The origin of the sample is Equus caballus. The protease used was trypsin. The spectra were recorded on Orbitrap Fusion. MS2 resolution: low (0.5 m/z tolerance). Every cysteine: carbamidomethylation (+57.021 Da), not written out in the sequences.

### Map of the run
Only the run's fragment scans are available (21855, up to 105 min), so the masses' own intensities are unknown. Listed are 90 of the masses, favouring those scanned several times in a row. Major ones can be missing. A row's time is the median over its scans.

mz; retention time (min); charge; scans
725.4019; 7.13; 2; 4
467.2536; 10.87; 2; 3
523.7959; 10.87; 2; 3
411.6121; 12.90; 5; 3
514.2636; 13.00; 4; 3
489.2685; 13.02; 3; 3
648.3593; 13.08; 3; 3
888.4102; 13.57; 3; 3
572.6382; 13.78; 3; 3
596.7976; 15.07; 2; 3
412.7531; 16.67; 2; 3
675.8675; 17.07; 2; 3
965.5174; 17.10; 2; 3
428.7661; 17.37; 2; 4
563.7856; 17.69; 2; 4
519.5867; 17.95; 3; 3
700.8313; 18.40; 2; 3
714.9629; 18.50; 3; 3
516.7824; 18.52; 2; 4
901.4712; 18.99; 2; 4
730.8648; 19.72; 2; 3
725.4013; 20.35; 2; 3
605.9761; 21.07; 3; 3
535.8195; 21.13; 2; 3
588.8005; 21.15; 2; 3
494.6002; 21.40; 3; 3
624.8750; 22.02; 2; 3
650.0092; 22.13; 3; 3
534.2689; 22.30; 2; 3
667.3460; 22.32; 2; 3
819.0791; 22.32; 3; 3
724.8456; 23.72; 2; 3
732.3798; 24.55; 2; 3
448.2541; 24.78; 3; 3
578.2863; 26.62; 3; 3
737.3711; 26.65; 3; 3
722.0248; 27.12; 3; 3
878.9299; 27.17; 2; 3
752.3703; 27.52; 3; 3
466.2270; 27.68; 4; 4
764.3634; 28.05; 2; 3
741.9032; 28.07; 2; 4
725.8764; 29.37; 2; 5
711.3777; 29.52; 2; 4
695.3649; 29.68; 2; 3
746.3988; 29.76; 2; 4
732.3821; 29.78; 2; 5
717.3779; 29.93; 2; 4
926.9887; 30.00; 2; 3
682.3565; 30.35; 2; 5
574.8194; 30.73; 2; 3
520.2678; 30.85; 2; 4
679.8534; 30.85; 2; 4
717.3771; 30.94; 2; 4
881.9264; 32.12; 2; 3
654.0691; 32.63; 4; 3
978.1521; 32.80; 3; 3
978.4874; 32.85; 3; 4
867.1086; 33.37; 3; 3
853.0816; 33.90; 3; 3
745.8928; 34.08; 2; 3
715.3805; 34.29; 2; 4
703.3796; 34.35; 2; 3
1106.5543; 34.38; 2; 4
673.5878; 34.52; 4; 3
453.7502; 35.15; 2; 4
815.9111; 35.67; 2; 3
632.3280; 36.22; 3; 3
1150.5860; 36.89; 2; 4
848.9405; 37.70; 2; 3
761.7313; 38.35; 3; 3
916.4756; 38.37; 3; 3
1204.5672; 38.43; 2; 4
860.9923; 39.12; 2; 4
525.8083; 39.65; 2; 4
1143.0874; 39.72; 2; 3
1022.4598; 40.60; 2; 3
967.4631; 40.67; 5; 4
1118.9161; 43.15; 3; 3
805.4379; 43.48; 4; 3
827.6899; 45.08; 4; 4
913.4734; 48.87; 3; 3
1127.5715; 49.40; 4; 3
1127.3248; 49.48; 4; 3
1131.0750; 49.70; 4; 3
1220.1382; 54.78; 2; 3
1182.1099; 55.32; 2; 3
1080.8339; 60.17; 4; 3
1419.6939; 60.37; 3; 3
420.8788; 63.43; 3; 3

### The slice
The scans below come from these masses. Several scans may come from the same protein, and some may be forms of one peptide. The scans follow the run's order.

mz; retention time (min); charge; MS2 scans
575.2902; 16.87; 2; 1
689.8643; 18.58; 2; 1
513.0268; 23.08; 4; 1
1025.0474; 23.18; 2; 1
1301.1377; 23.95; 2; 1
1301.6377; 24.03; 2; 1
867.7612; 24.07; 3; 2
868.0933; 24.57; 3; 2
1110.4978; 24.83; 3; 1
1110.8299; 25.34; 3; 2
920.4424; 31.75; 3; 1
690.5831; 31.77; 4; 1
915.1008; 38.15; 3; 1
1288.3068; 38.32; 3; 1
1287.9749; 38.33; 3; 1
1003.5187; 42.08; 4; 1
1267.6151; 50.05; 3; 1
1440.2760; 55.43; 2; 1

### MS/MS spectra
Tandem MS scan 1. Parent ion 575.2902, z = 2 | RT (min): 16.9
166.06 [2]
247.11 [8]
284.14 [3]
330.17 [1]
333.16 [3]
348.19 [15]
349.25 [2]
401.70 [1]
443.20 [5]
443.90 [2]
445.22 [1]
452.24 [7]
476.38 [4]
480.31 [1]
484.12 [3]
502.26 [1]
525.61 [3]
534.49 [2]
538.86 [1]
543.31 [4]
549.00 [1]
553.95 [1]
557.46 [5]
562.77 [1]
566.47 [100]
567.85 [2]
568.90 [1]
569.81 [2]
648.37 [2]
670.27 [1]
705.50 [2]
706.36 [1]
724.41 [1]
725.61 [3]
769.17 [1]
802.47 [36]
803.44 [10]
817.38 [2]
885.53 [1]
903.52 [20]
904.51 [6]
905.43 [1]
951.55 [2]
ID: VM(+15.99)TPGPAFTGR [very high]
Source protein: Immunoglobulin V-set domain-containing protein (A0A5F5Q148)
Fragment ions:
247.11  b2+
333.16  y3+
348.19  b3+
452.24  y9++
480.31  y4+
484.12  b5-H2O+
566.47  p-H2O++
648.37  y6+
705.50  y7+
706.36  y7+ M+1
802.47  y8+
803.44  y8+ M+1
903.52  y9+
904.51  y9+ M+1

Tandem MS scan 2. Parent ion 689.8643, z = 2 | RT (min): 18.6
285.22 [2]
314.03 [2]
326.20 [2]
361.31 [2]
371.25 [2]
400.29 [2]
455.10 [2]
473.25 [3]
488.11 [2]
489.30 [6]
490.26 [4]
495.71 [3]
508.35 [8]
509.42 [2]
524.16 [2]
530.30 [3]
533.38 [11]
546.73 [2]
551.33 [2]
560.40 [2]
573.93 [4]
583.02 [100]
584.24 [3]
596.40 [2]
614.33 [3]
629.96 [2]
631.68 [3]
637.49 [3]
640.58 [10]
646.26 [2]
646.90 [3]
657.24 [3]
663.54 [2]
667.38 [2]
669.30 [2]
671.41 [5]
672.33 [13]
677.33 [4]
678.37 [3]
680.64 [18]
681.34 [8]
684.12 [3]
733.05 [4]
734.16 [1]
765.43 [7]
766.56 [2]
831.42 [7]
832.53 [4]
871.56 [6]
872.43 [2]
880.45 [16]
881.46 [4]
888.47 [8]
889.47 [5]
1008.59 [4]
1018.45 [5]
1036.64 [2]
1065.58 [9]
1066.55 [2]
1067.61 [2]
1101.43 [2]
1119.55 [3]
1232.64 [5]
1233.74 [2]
ID: VDVGKDQEFTIK [very high]
Source protein: Filamin A (FLNA, F7BH02)
Fragment ions:
361.31  y3+
371.25  b4+
508.35  y4+
509.42  y4+ M+1
533.38  y9++
583.02  y10++
614.33  b6+
637.49  y5+
640.58  y11++
680.64  p-H2O++
765.43  y6+
766.56  y6+ M+1
871.56  b8+
872.43  b8+ M+1
880.45  y7+
881.46  y7+ M+1
1008.59  y8+
1018.45  b9+
1065.58  y9+
1066.55  y9+ M+1
1119.55  b10+
1232.64  b11+
1233.74  b11+ M+1

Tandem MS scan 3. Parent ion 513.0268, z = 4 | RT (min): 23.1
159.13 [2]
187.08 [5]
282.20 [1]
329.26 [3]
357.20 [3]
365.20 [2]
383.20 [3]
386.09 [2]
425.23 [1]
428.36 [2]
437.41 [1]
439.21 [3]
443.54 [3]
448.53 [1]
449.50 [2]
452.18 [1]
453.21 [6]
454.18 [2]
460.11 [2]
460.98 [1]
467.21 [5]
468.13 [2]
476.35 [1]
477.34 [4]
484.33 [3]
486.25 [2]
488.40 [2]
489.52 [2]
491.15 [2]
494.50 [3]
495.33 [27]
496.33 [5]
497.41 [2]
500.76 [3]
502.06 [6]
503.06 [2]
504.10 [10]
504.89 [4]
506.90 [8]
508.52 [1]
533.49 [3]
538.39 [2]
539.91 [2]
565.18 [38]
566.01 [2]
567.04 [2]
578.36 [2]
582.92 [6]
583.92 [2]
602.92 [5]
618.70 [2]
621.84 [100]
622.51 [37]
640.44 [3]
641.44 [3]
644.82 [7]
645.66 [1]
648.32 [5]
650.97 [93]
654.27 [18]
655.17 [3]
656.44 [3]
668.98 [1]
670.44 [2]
Compared with scan 2, the neutral mass is about 670.36 Da heavier. Recurring here: scan 2's y9++, y10++ and y11++.
ID: VSGLGEKVDVGKDQEFTIK [very high]
Source protein: Filamin A (FLNA, F7BH02)
Fragment ions:
159.13  a2+
187.08  b2+
357.20  b4+
533.49  y9++
565.18  y15+++
582.92  y10++
621.84  y17+++
640.44  y11++
650.97  y18+++
654.27  b7-NH3+
655.17  b7-NH3+ M+1

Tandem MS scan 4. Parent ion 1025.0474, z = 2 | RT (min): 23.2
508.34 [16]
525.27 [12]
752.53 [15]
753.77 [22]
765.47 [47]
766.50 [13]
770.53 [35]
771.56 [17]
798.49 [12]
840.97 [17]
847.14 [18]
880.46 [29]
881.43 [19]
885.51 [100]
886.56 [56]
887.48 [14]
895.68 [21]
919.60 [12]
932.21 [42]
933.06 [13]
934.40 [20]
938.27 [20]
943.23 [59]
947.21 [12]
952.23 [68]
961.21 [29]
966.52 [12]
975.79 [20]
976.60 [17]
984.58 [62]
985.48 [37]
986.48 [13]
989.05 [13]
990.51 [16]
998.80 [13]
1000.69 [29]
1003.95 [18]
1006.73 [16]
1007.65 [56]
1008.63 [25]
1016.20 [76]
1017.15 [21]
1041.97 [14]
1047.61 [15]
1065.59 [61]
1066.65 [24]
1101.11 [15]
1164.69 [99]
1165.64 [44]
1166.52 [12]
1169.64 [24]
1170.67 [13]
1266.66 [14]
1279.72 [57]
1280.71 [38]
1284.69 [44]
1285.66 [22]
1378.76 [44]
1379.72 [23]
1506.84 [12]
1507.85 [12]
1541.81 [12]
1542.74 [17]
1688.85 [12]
Compared with scan 2, the neutral mass is about 670.37 Da heavier. The peaks in common include that scan's y4+, y6+, y7+ and y9+. Shifted by that mass, divided by the ion's charge: that scan's b6+ to 1284.69 (b13+ here), b8+ to 1541.81 (b15+ here), b9+ to 1688.85 (b16+ here), y11++ to 975.79 (y18++ here).
ID: VSGLGEKVDVGKDQEFTIK [very high]
Source protein: Filamin A (FLNA, F7BH02)
Fragment ions:
508.34  y4+
525.27  b6-H2O+
752.53  b8-H2O+
765.47  y6+
766.50  y6+ M+1
770.53  b8+
771.56  b8+ M+1
847.14  y15++
880.46  y7+
881.43  y7+ M+1
885.51  b9+
886.56  b9+ M+1
895.68  b17++
932.21  y17++
952.23  b18++
966.52  b10-H2O+
975.79  y18++
984.58  b10+
985.48  b10+ M+1
990.51  y8-H2O+
1016.20  p-H2O++
1047.61  y9-H2O+
1065.59  y9+
1066.65  y9+ M+1
1164.69  y10+
1165.64  y10+ M+1
1169.64  b12+
1170.67  b12+ M+1
1266.66  b13-H2O+
1279.72  y11+
1280.71  y11+ M+1
1284.69  b13+
1285.66  b13+ M+1
1378.76  y12+
1379.72  y12+ M+1
1506.84  y13+
1507.85  y13+ M+1
1541.81  b15+
1688.85  b16+

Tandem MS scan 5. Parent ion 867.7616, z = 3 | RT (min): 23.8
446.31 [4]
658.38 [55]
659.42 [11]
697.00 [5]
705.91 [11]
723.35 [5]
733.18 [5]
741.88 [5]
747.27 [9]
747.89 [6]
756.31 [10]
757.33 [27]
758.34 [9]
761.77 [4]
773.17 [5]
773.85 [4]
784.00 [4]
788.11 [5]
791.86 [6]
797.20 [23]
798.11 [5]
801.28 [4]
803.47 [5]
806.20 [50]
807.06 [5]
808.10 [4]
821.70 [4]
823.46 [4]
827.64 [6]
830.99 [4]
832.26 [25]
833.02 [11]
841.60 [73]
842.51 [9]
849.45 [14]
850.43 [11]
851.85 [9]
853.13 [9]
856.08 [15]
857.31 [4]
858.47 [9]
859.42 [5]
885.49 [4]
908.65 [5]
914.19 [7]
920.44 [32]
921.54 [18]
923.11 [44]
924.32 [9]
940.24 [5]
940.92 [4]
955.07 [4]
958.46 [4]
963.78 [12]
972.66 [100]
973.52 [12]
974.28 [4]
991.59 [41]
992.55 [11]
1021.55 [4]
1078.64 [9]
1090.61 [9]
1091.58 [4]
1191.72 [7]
ID: KTHIQDNHDGTYTVAYVPDLTGR [high]
Source protein: Filamin A (FLNA, F7BH02)
Fragment ions:
446.31  y4+
658.38  y6+
659.42  y6+ M+1
705.91  b12++
723.35  b6+
756.31  b13++
806.20  b14++
841.60  b15++
920.44  y8+
921.54  y8+ M+1
923.11  b16++
940.24  y17++
972.66  b17++
991.59  y9+
992.55  y9+ M+1
1078.64  b19++
1090.61  y10+
1091.58  y10+ M+1
1191.72  y11+

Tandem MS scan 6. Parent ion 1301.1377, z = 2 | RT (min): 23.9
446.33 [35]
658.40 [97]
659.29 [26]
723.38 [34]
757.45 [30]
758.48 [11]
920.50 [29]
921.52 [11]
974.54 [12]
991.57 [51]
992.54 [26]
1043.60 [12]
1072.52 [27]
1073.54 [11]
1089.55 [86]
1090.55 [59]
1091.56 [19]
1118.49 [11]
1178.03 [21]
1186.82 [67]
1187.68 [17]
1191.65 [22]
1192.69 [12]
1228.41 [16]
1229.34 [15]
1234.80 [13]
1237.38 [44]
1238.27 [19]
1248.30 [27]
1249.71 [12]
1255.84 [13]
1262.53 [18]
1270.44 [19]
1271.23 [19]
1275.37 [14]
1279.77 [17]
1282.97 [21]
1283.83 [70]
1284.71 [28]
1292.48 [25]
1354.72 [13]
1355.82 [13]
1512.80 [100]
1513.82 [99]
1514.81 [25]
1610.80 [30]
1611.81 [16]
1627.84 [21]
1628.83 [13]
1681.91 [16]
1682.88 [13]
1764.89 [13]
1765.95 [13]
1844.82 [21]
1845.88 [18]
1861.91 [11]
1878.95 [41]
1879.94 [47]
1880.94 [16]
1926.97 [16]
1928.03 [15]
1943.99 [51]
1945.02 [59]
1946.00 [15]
Same neutral mass as scan 5, at another charge and at about the same time. Shared peaks include scan 5's b6+, y4+, y6+, y8+, y9+ and y11+.
ID: KTHIQDNHDGTYTVAYVPDLTGR [very high]
Source protein: Filamin A (FLNA, F7BH02)
Fragment ions:
446.33  y4+
658.40  y6+
659.29  y6+ M+1
723.38  b6+
757.45  y7+
758.48  y7+ M+1
920.50  y8+
921.52  y8+ M+1
974.54  b8+
991.57  y9+
992.54  y9+ M+1
1072.52  b9-NH3+
1073.54  b9-NH3+ M+1
1089.55  b9+
1118.49  a10+ or y20++
1186.82  y21++
1191.65  y11+
1192.69  y11+ M+1
1237.38  y22++
1292.48  p-H2O++
1354.72  y12+
1355.82  y12+ M+1
1512.80  y14+
1513.82  y14+ M+1
1610.80  b14+
1611.81  b14+ M+1
1627.84  y15+
1628.83  y15+ M+1
1681.91  b15+
1682.88  b15+ M+1
1764.89  y16+
1765.95  y16+ M+1
1844.82  b16+
1845.88  b16+ M+1
1861.91  y17-NH3+
1878.95  y17+
1879.94  y17+ M+1
1926.97  b17-NH3+
1928.03  b17-NH3+ M+1
1943.99  b17+
1945.02  b17+ M+1

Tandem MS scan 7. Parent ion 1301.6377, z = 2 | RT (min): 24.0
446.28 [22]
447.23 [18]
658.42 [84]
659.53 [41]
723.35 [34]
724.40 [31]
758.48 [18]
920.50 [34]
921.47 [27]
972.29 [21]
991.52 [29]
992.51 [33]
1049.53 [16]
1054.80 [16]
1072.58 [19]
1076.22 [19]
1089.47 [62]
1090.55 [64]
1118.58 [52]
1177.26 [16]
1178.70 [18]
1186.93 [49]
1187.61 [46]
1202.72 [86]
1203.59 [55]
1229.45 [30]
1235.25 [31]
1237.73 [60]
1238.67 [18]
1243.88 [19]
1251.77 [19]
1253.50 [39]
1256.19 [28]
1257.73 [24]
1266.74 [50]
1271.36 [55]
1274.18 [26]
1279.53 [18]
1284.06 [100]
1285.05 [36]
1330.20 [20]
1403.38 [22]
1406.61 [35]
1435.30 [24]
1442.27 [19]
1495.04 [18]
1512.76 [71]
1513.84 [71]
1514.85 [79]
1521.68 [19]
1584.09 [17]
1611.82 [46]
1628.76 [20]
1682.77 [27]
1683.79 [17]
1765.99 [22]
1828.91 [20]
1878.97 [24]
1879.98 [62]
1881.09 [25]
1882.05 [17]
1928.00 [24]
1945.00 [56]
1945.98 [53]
Compared with scan 5, this peptide measures about 1.00 Da heavier. Recurring here: scan 5's b6+, y4+, y6+, y8+ and y9+.
ID: KTHIQDN(+0.98)HDGTYTVAYVPDLTGR [low]; KTHIQ(+0.98)DNHDGTYTVAYVPDLTGR [very low]
Source protein: Filamin A (FLNA, F7BH02)
Fragment ions (top candidate):
446.28  y4+
658.42  y6+
659.53  y6+ M+1
723.35  b6+
920.50  y8+
991.52  y9+
1072.58  b9-H2O+
1090.55  b9+
1118.58  y20++
1237.73  y22++
1512.76  y14+ or b13+
1611.82  b14+
1682.77  b15+
1683.79  b15+ M+1
1828.91  b16-NH3+
1879.98  y17+
1881.09  y17+ M+1
1928.00  b17-NH3+
1945.00  b17+
1945.98  b17+ M+1

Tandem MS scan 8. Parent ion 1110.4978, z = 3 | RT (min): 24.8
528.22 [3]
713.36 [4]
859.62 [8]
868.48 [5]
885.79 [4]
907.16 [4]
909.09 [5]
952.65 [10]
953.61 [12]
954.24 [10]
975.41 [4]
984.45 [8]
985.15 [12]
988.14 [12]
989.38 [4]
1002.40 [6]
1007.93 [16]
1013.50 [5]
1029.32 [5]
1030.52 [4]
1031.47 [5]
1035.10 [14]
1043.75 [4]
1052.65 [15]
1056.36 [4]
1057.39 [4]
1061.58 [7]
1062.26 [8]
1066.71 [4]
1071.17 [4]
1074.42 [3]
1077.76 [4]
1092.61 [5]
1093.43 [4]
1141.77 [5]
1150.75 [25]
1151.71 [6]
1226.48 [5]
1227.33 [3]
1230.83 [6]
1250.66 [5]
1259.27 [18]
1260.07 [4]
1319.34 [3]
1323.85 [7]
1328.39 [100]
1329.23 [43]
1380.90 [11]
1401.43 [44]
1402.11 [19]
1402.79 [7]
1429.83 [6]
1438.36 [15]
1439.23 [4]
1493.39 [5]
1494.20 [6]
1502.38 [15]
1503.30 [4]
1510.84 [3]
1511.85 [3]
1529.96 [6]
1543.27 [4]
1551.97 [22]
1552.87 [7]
ID: VQVQDNEGCPVEASVKDNGNGTYSCSYVPR [very high]
Source protein: Filamin A (FLNA, F7BH02)
Fragment ions:
859.62  y15++
868.48  y7+
909.09  y16++
952.65  y17++
988.14  y18++
1031.47  y8+
1035.10  y28+++
1052.65  y19++
1062.26  b20-H2O++
1071.17  b20++
1150.75  y21++
1226.48  b11+
1227.33  b11+ M+1
1230.83  y22++
1259.27  y23++
1323.85  y24++
1380.90  y25++
1438.36  y26++
1502.38  y27++
1551.97  y28++

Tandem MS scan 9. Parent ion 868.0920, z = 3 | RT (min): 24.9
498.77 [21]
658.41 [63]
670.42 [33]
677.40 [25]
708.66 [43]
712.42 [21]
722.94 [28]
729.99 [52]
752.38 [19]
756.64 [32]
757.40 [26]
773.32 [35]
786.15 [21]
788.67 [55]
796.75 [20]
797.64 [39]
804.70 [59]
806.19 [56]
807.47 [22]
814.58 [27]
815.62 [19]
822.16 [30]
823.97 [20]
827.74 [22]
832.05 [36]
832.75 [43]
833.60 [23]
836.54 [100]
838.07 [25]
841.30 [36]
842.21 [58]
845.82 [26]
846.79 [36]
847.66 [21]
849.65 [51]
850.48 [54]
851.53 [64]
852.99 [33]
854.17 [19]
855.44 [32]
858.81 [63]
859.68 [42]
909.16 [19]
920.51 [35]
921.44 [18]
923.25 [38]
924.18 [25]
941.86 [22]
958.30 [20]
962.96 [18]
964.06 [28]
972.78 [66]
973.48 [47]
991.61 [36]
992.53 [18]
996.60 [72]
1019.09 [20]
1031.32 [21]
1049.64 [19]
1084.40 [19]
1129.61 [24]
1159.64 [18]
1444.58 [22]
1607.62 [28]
ID: KTHIQDN(+0.98)HDGTYTVAYVPDLTGR [low]; KTHIQDNHDGTYTVAYVPDLTGR picked at isotope +1 [very low]; KTHIQ(+0.98)DNHDGTYTVAYVPDLTGR [very low]
Source protein: Filamin A (FLNA, F7BH02), if the peptide is right
Fragment ions (top candidate):
658.41  y6+
708.66  y19+++
756.64  b13++ or y14++
814.58  y15++
842.21  b15++
920.51  y8+
921.44  y8+ M+1
923.25  b16++
964.06  b17-H2O++
972.78  b17++
991.61  y9+
992.53  y9+ M+1
1129.61  b10-H2O+

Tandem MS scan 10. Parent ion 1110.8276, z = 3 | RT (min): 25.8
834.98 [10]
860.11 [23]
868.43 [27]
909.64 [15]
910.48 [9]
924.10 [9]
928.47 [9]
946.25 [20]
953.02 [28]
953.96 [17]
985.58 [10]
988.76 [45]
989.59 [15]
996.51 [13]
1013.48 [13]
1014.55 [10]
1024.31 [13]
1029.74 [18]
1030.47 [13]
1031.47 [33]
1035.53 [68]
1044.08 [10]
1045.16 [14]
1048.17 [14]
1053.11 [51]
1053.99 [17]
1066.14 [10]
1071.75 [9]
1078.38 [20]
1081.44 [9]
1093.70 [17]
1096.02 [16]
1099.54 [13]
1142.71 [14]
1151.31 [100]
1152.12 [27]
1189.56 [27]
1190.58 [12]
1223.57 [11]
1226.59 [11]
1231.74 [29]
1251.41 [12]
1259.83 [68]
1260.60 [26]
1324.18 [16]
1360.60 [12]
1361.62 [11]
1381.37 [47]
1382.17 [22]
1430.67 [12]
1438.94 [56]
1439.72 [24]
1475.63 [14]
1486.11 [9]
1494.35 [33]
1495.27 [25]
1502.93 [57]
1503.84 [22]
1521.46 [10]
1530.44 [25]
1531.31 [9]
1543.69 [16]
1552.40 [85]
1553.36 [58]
Relative to scan 8, this peptide measures about 0.99 Da heavier. Recurring here: scan 8's y8+, y15++, y17++, y19++, y24++, y25++, y28++ and y28+++.
ID: VQVQDNEGCPVEASVKDN(+0.98)GNGTYSCSYVPR [low]; VQVQDNEGCPVEASVKDNGN(+0.98)GTYSCSYVPR [low]
The site of the modification is ambiguous.
Source protein: Filamin A (FLNA, F7BH02)
Fragment ions (top candidate):
860.11  y15++
868.43  y7+
909.64  y16++
928.47  b17++
953.02  y17++
988.76  y18++
1013.48  y8-H2O+ or b9-NH3+
1030.47  b9+
1031.47  y8+
1035.53  y28+++
1053.11  y19++
1071.75  b20++
1151.31  y21++
1189.56  y10+
1190.58  y10+ M+1
1226.59  b11+
1259.83  y23++
1324.18  y24++
1360.60  y12+
1361.62  y12+ M+1
1381.37  y25++
1438.94  y26++
1475.63  y13+
1502.93  y27++
1530.44  b28++
1552.40  y28++

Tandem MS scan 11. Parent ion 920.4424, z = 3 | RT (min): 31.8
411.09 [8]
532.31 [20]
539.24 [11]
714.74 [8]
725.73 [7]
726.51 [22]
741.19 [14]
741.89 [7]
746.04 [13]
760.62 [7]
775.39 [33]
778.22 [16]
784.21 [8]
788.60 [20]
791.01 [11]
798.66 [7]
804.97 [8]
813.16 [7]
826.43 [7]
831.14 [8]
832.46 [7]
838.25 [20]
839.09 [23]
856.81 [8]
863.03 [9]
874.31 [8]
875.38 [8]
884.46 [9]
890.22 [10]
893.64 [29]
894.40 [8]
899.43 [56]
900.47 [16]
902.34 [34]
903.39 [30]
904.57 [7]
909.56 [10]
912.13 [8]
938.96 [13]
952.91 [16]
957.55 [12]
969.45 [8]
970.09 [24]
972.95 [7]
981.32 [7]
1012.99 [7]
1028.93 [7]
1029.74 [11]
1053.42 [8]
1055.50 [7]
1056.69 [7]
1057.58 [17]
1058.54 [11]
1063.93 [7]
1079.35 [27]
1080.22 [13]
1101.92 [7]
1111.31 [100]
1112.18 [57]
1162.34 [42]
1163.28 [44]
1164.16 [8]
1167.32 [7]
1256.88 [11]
ID: CSYQPTM(+15.99)EGIHM(+15.99)VHVTFAGVPIPR [high]
Source protein: Filamin A (FLNA, F7BH02)
Fragment ions:
411.09  b3+
539.24  b4+
741.19  y20+++
838.25  y22+++
874.31  y16++
884.46  b7+
902.34  b15++
938.96  y17++
952.91  b16++
957.55  y9+
1056.69  y10+
1111.31  y20++
1256.88  y22++

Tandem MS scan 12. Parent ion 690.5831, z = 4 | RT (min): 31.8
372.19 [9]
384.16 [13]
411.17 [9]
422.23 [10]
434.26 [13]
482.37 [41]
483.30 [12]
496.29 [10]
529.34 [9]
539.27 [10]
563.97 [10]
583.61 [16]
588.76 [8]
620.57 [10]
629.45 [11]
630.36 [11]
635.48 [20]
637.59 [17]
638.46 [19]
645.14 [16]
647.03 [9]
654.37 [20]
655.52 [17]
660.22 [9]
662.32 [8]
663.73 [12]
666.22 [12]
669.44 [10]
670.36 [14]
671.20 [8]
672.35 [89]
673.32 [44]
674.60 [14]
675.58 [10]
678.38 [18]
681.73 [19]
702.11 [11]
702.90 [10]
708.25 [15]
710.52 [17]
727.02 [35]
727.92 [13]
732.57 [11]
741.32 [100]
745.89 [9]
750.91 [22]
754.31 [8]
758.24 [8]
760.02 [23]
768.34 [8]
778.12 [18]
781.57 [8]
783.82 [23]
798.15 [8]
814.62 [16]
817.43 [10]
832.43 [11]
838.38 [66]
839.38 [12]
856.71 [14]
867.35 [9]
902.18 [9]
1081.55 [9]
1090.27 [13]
Same neutral mass as scan 11, in a different charge state and at about the same time. Recurring here: scan 11's b3+, b4+, b15++, y20+++ and y22+++.
ID: CSYQPTM(+15.99)EGIHM(+15.99)VHVTFAGVPIPR [very high]
Source protein: Filamin A (FLNA, F7BH02)
Fragment ions:
411.17  b3+
482.37  y4+
483.30  y4+ M+1
539.27  b4+
638.46  y6+
647.03  y12++
727.02  b19+++
741.32  y20+++
783.82  b13++ or y21+++
838.38  y22+++
867.35  b7-NH3+ or y23+++
902.18  b15++
1090.27  b19++

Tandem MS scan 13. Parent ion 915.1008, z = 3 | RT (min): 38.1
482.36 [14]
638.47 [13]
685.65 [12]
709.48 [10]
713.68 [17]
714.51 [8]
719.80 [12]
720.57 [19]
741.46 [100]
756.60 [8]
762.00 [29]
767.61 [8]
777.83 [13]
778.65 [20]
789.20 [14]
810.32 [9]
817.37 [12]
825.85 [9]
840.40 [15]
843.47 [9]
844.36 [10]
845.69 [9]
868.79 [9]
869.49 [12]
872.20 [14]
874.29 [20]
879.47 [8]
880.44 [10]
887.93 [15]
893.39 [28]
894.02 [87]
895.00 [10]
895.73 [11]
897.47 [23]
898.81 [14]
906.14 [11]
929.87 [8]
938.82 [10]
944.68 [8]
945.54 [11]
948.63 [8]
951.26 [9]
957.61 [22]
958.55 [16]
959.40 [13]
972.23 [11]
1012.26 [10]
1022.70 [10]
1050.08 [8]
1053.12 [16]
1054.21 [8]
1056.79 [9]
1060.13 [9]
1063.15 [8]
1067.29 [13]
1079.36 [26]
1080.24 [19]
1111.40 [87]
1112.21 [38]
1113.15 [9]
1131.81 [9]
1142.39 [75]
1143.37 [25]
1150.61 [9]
Relative to scan 12, the neutral mass is about 16.02 Da lighter. Recurring here: that scan's y4+ and y6+. Shifted by that mass, divided by the ion's charge: that scan's b15++ to 894.02.
ID: CSYQPTMEGIHM(+15.99)VHVTFAGVPIPR [moderate]
Source protein: Filamin A (FLNA, F7BH02), if the peptide is right
Fragment ions:
482.36  y4+
638.47  y6+
709.48  y7+
720.57  y13++
789.20  y14++
844.36  b14++
845.69  y15++
874.29  y16++
894.02  b15++
938.82  y17++
944.68  b16++
957.61  y9+
958.55  y9+ M+1
1056.79  y10+
1131.81  b20++

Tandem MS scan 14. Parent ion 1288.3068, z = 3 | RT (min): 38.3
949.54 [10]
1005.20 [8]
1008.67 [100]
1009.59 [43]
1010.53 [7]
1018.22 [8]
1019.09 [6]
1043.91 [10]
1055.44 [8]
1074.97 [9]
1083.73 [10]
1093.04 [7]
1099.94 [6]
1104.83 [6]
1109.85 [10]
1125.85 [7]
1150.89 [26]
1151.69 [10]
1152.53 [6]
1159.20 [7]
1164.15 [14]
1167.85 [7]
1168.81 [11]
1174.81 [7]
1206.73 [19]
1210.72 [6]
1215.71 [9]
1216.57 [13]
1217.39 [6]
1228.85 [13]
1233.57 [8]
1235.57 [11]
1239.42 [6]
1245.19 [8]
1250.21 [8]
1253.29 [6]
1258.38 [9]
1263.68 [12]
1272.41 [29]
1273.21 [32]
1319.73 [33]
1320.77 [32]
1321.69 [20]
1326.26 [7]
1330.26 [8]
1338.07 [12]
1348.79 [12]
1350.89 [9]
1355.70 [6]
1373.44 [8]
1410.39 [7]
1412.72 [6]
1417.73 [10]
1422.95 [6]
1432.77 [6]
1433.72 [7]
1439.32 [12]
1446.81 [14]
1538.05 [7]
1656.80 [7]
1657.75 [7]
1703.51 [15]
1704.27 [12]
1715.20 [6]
ID: SEAGLPAEVHIQ(+0.98)DHGDGTHTITYIPLCPGAYTVTIK [low]; SEAGLPAEVHIQDHGDGTHTITYIPLCPGAYTVTIK picked at isotope +1 [very low]
Deamidation and a 13C precursor both add about 1 Da.
Source protein: Filamin A (FLNA, F7BH02), if the peptide is right
Fragment ions (top candidate):
949.54  y9+
1104.83  b11+
1109.85  y10+
1215.71  b12-H2O+
1258.38  y23++
1263.68  b24-H2O++
1319.73  y12+
1320.77  y12+ M+1
1348.79  b13+
1432.77  y13+
1433.72  y13+ M+1
1703.51  y31++

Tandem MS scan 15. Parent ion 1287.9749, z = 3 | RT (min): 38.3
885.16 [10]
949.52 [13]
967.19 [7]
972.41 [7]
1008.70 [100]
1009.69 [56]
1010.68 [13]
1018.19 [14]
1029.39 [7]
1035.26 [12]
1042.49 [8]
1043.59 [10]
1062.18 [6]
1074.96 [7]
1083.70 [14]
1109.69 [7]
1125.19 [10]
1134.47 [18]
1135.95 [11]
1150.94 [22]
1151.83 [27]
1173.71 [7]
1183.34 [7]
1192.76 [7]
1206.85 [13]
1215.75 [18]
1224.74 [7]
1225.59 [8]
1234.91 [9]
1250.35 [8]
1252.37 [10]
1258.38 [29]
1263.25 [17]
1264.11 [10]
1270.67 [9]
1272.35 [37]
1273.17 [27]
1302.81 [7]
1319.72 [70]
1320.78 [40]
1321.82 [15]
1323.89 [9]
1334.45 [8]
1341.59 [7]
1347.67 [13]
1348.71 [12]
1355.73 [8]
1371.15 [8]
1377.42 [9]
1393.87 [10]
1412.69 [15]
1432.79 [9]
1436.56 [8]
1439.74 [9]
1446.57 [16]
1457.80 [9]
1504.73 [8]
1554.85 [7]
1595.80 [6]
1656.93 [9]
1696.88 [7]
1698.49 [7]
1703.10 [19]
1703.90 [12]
ID: SEAGLPAEVHIQDHGDGTHTITYIPLCPGAYTVTIK [high]
Source protein: Filamin A (FLNA, F7BH02)
Fragment ions:
949.52  y9+
1018.19  b20-H2O++
1083.70  b21++
1109.69  y10+
1125.19  b22-H2O++
1134.47  b22++
1215.75  b23++
1258.38  y23++
1263.25  b24-H2O++
1272.35  b24++
1302.81  y12-NH3+
1319.72  y12+
1347.67  b13+
1348.71  b13+ M+1
1377.42  b26++
1432.79  y13+
1436.56  y26++
1504.73  y27++
1595.80  y14+
1656.93  b16+
1696.88  y15+
1703.10  y31++

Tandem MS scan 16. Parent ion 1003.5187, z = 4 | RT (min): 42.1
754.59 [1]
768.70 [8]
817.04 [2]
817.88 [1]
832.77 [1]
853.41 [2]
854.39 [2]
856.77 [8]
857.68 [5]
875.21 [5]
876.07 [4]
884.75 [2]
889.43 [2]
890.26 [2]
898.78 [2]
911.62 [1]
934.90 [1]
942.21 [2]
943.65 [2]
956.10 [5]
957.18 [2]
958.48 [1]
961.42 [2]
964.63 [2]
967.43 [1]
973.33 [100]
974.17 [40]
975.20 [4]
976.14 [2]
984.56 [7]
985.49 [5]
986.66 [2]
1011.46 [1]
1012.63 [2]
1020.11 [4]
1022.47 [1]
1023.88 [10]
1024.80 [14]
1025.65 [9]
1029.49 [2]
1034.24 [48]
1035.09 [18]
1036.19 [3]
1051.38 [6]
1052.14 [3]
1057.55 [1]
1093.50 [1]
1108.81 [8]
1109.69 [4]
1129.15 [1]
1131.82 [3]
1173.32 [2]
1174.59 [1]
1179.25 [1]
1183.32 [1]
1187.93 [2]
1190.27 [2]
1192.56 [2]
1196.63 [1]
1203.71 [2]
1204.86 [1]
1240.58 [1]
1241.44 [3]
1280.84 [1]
ID: FVPREEGPYEVEVTYDGVPVPGSPFPLEAVPPTKPSK [high]
Source protein: Filamin A (FLNA, F7BH02)
Fragment ions:
853.41  y8+
973.33  y19++
1024.80  b18-H2O++
1034.24  b18++
1108.81  y22++
1190.27  y23++

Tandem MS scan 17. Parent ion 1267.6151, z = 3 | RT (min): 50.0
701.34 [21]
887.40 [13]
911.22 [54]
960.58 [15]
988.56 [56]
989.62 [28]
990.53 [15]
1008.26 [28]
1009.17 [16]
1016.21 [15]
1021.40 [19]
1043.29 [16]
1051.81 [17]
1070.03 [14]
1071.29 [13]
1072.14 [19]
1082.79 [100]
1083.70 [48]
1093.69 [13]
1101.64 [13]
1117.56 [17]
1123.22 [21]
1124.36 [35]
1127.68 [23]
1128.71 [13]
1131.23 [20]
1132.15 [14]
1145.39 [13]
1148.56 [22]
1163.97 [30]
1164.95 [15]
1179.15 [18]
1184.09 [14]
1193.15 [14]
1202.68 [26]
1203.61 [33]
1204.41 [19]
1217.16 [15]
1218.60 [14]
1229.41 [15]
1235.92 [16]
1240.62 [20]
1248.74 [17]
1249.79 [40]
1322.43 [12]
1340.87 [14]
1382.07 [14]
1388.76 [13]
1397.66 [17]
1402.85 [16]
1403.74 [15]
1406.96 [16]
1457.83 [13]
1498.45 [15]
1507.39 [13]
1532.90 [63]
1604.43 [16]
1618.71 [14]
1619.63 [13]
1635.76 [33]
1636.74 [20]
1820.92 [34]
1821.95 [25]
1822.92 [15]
ID: QKDLGDGVYGFEYYPM(+15.99)VPGTYTVTITWGGQNIGR picked at isotope +2 [moderate]; QKDLGDGVYGFEYYP(+15.99)MVPGTYTVTITWGGQNIGR picked at isotope +2 [very low]
The site of the modification is ambiguous.
Source protein: Filamin A (FLNA, F7BH02)
Fragment ions (top candidate):
701.34  y7+
887.40  y8+
911.22  y17++
960.58  y18++
988.56  y9+
989.62  y9+ M+1
1082.79  y20++
1101.64  y10+
1117.56  b20++
1163.97  y21++
1202.68  y11+
1240.62  b22-H2O++
1249.79  b22++
1340.87  b24-H2O++
1402.85  y13+
1403.74  y13+ M+1
1618.71  b14-NH3+
1619.63  b14-NH3+ M+1
1635.76  b14+
1636.74  b14+ M+1
1820.92  y17+
1821.95  y17+ M+1

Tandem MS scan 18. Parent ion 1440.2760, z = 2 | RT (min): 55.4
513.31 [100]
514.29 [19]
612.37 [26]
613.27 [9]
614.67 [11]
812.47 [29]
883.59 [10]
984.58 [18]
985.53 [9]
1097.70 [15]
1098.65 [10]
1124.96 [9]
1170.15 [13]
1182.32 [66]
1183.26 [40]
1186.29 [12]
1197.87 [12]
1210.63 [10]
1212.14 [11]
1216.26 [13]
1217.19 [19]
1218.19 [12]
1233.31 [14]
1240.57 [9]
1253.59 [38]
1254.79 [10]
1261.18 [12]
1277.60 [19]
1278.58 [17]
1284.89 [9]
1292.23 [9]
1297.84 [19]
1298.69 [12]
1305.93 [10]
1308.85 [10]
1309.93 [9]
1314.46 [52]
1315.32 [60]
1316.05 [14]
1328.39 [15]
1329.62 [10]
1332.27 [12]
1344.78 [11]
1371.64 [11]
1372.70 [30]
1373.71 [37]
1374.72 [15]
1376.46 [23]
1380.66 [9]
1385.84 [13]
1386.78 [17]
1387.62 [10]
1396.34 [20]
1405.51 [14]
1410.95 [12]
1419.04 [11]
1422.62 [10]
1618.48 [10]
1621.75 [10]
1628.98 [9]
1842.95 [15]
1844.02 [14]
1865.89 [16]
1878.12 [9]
ID: VGSAADIPINVSETDLSLLTATVVPPSGR [high]
Source protein: Filamin A (FLNA, F7BH02)
Fragment ions:
513.31  y5+
514.29  y5+ M+1
612.37  y6+
613.27  y6+ M+1
812.47  y8+
883.59  y9+
984.58  y10+
985.53  y10+ M+1
1097.70  y11+
1098.65  y11+ M+1
1210.63  y12+
1253.59  b13+
1297.84  y13+
1298.69  y13+ M+1
1410.95  y14+
1842.95  y18+
1844.02  y18+ M+1

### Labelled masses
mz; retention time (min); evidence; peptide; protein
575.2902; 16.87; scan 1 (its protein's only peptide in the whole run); VM(+15.99)TPGPAFTGR; Immunoglobulin V-set domain-containing protein (A0A5F5Q148) (rests on one peptide)
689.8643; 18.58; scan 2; VDVGKDQEFTIK; FLNA
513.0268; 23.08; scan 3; VSGLGEKVDVGKDQEFTIK; FLNA
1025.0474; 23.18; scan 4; VSGLGEKVDVGKDQEFTIK; FLNA
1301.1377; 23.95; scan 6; KTHIQDNHDGTYTVAYVPDLTGR; FLNA
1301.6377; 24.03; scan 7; KTHIQDN(+0.98)HDGTYTVAYVPDLTGR (uncertain); FLNA
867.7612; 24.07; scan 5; KTHIQDNHDGTYTVAYVPDLTGR; FLNA
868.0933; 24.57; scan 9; KTHIQDN(+0.98)HDGTYTVAYVPDLTGR (only a guess); FLNA, if the peptide is right
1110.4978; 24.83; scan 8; VQVQDNEGCPVEASVKDNGNGTYSCSYVPR; FLNA
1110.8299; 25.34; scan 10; VQVQDNEGCPVEASVKDN(+0.98)GNGTYSCSYVPR (site uncertain); FLNA
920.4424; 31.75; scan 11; CSYQPTM(+15.99)EGIHM(+15.99)VHVTFAGVPIPR; FLNA
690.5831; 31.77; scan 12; CSYQPTM(+15.99)EGIHM(+15.99)VHVTFAGVPIPR; FLNA
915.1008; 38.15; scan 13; CSYQPTMEGIHM(+15.99)VHVTFAGVPIPR (uncertain); FLNA, if the peptide is right
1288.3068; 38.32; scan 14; SEAGLPAEVHIQ(+0.98)DHGDGTHTITYIPLCPGAYTVTIK (only a guess); FLNA, if the peptide is right
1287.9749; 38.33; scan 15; SEAGLPAEVHIQDHGDGTHTITYIPLCPGAYTVTIK; FLNA
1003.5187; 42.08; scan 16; FVPREEGPYEVEVTYDGVPVPGSPFPLEAVPPTKPSK; FLNA
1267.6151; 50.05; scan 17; QKDLGDGVYGFEYYPM(+15.99)VPGTYTVTITWGGQNIGR picked at isotope +2 (site uncertain); FLNA
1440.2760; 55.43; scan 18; VGSAADIPINVSETDLSLLTATVVPPSGR; FLNA

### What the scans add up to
- Scans 2, 3, 4, 5, 6, 7, 8, 10, 11, 12, 15, 16, 17 and 18: 9 peptides of Filamin A (FLNA, F7BH02). These scans cover residues 444-467, 530-563, 709-738, 976-994, 1033-1069, 1199-1234, 1593-1615 and 1965-1993 of its 2647 residues. Scans 9, 13 and 14 may belong here too.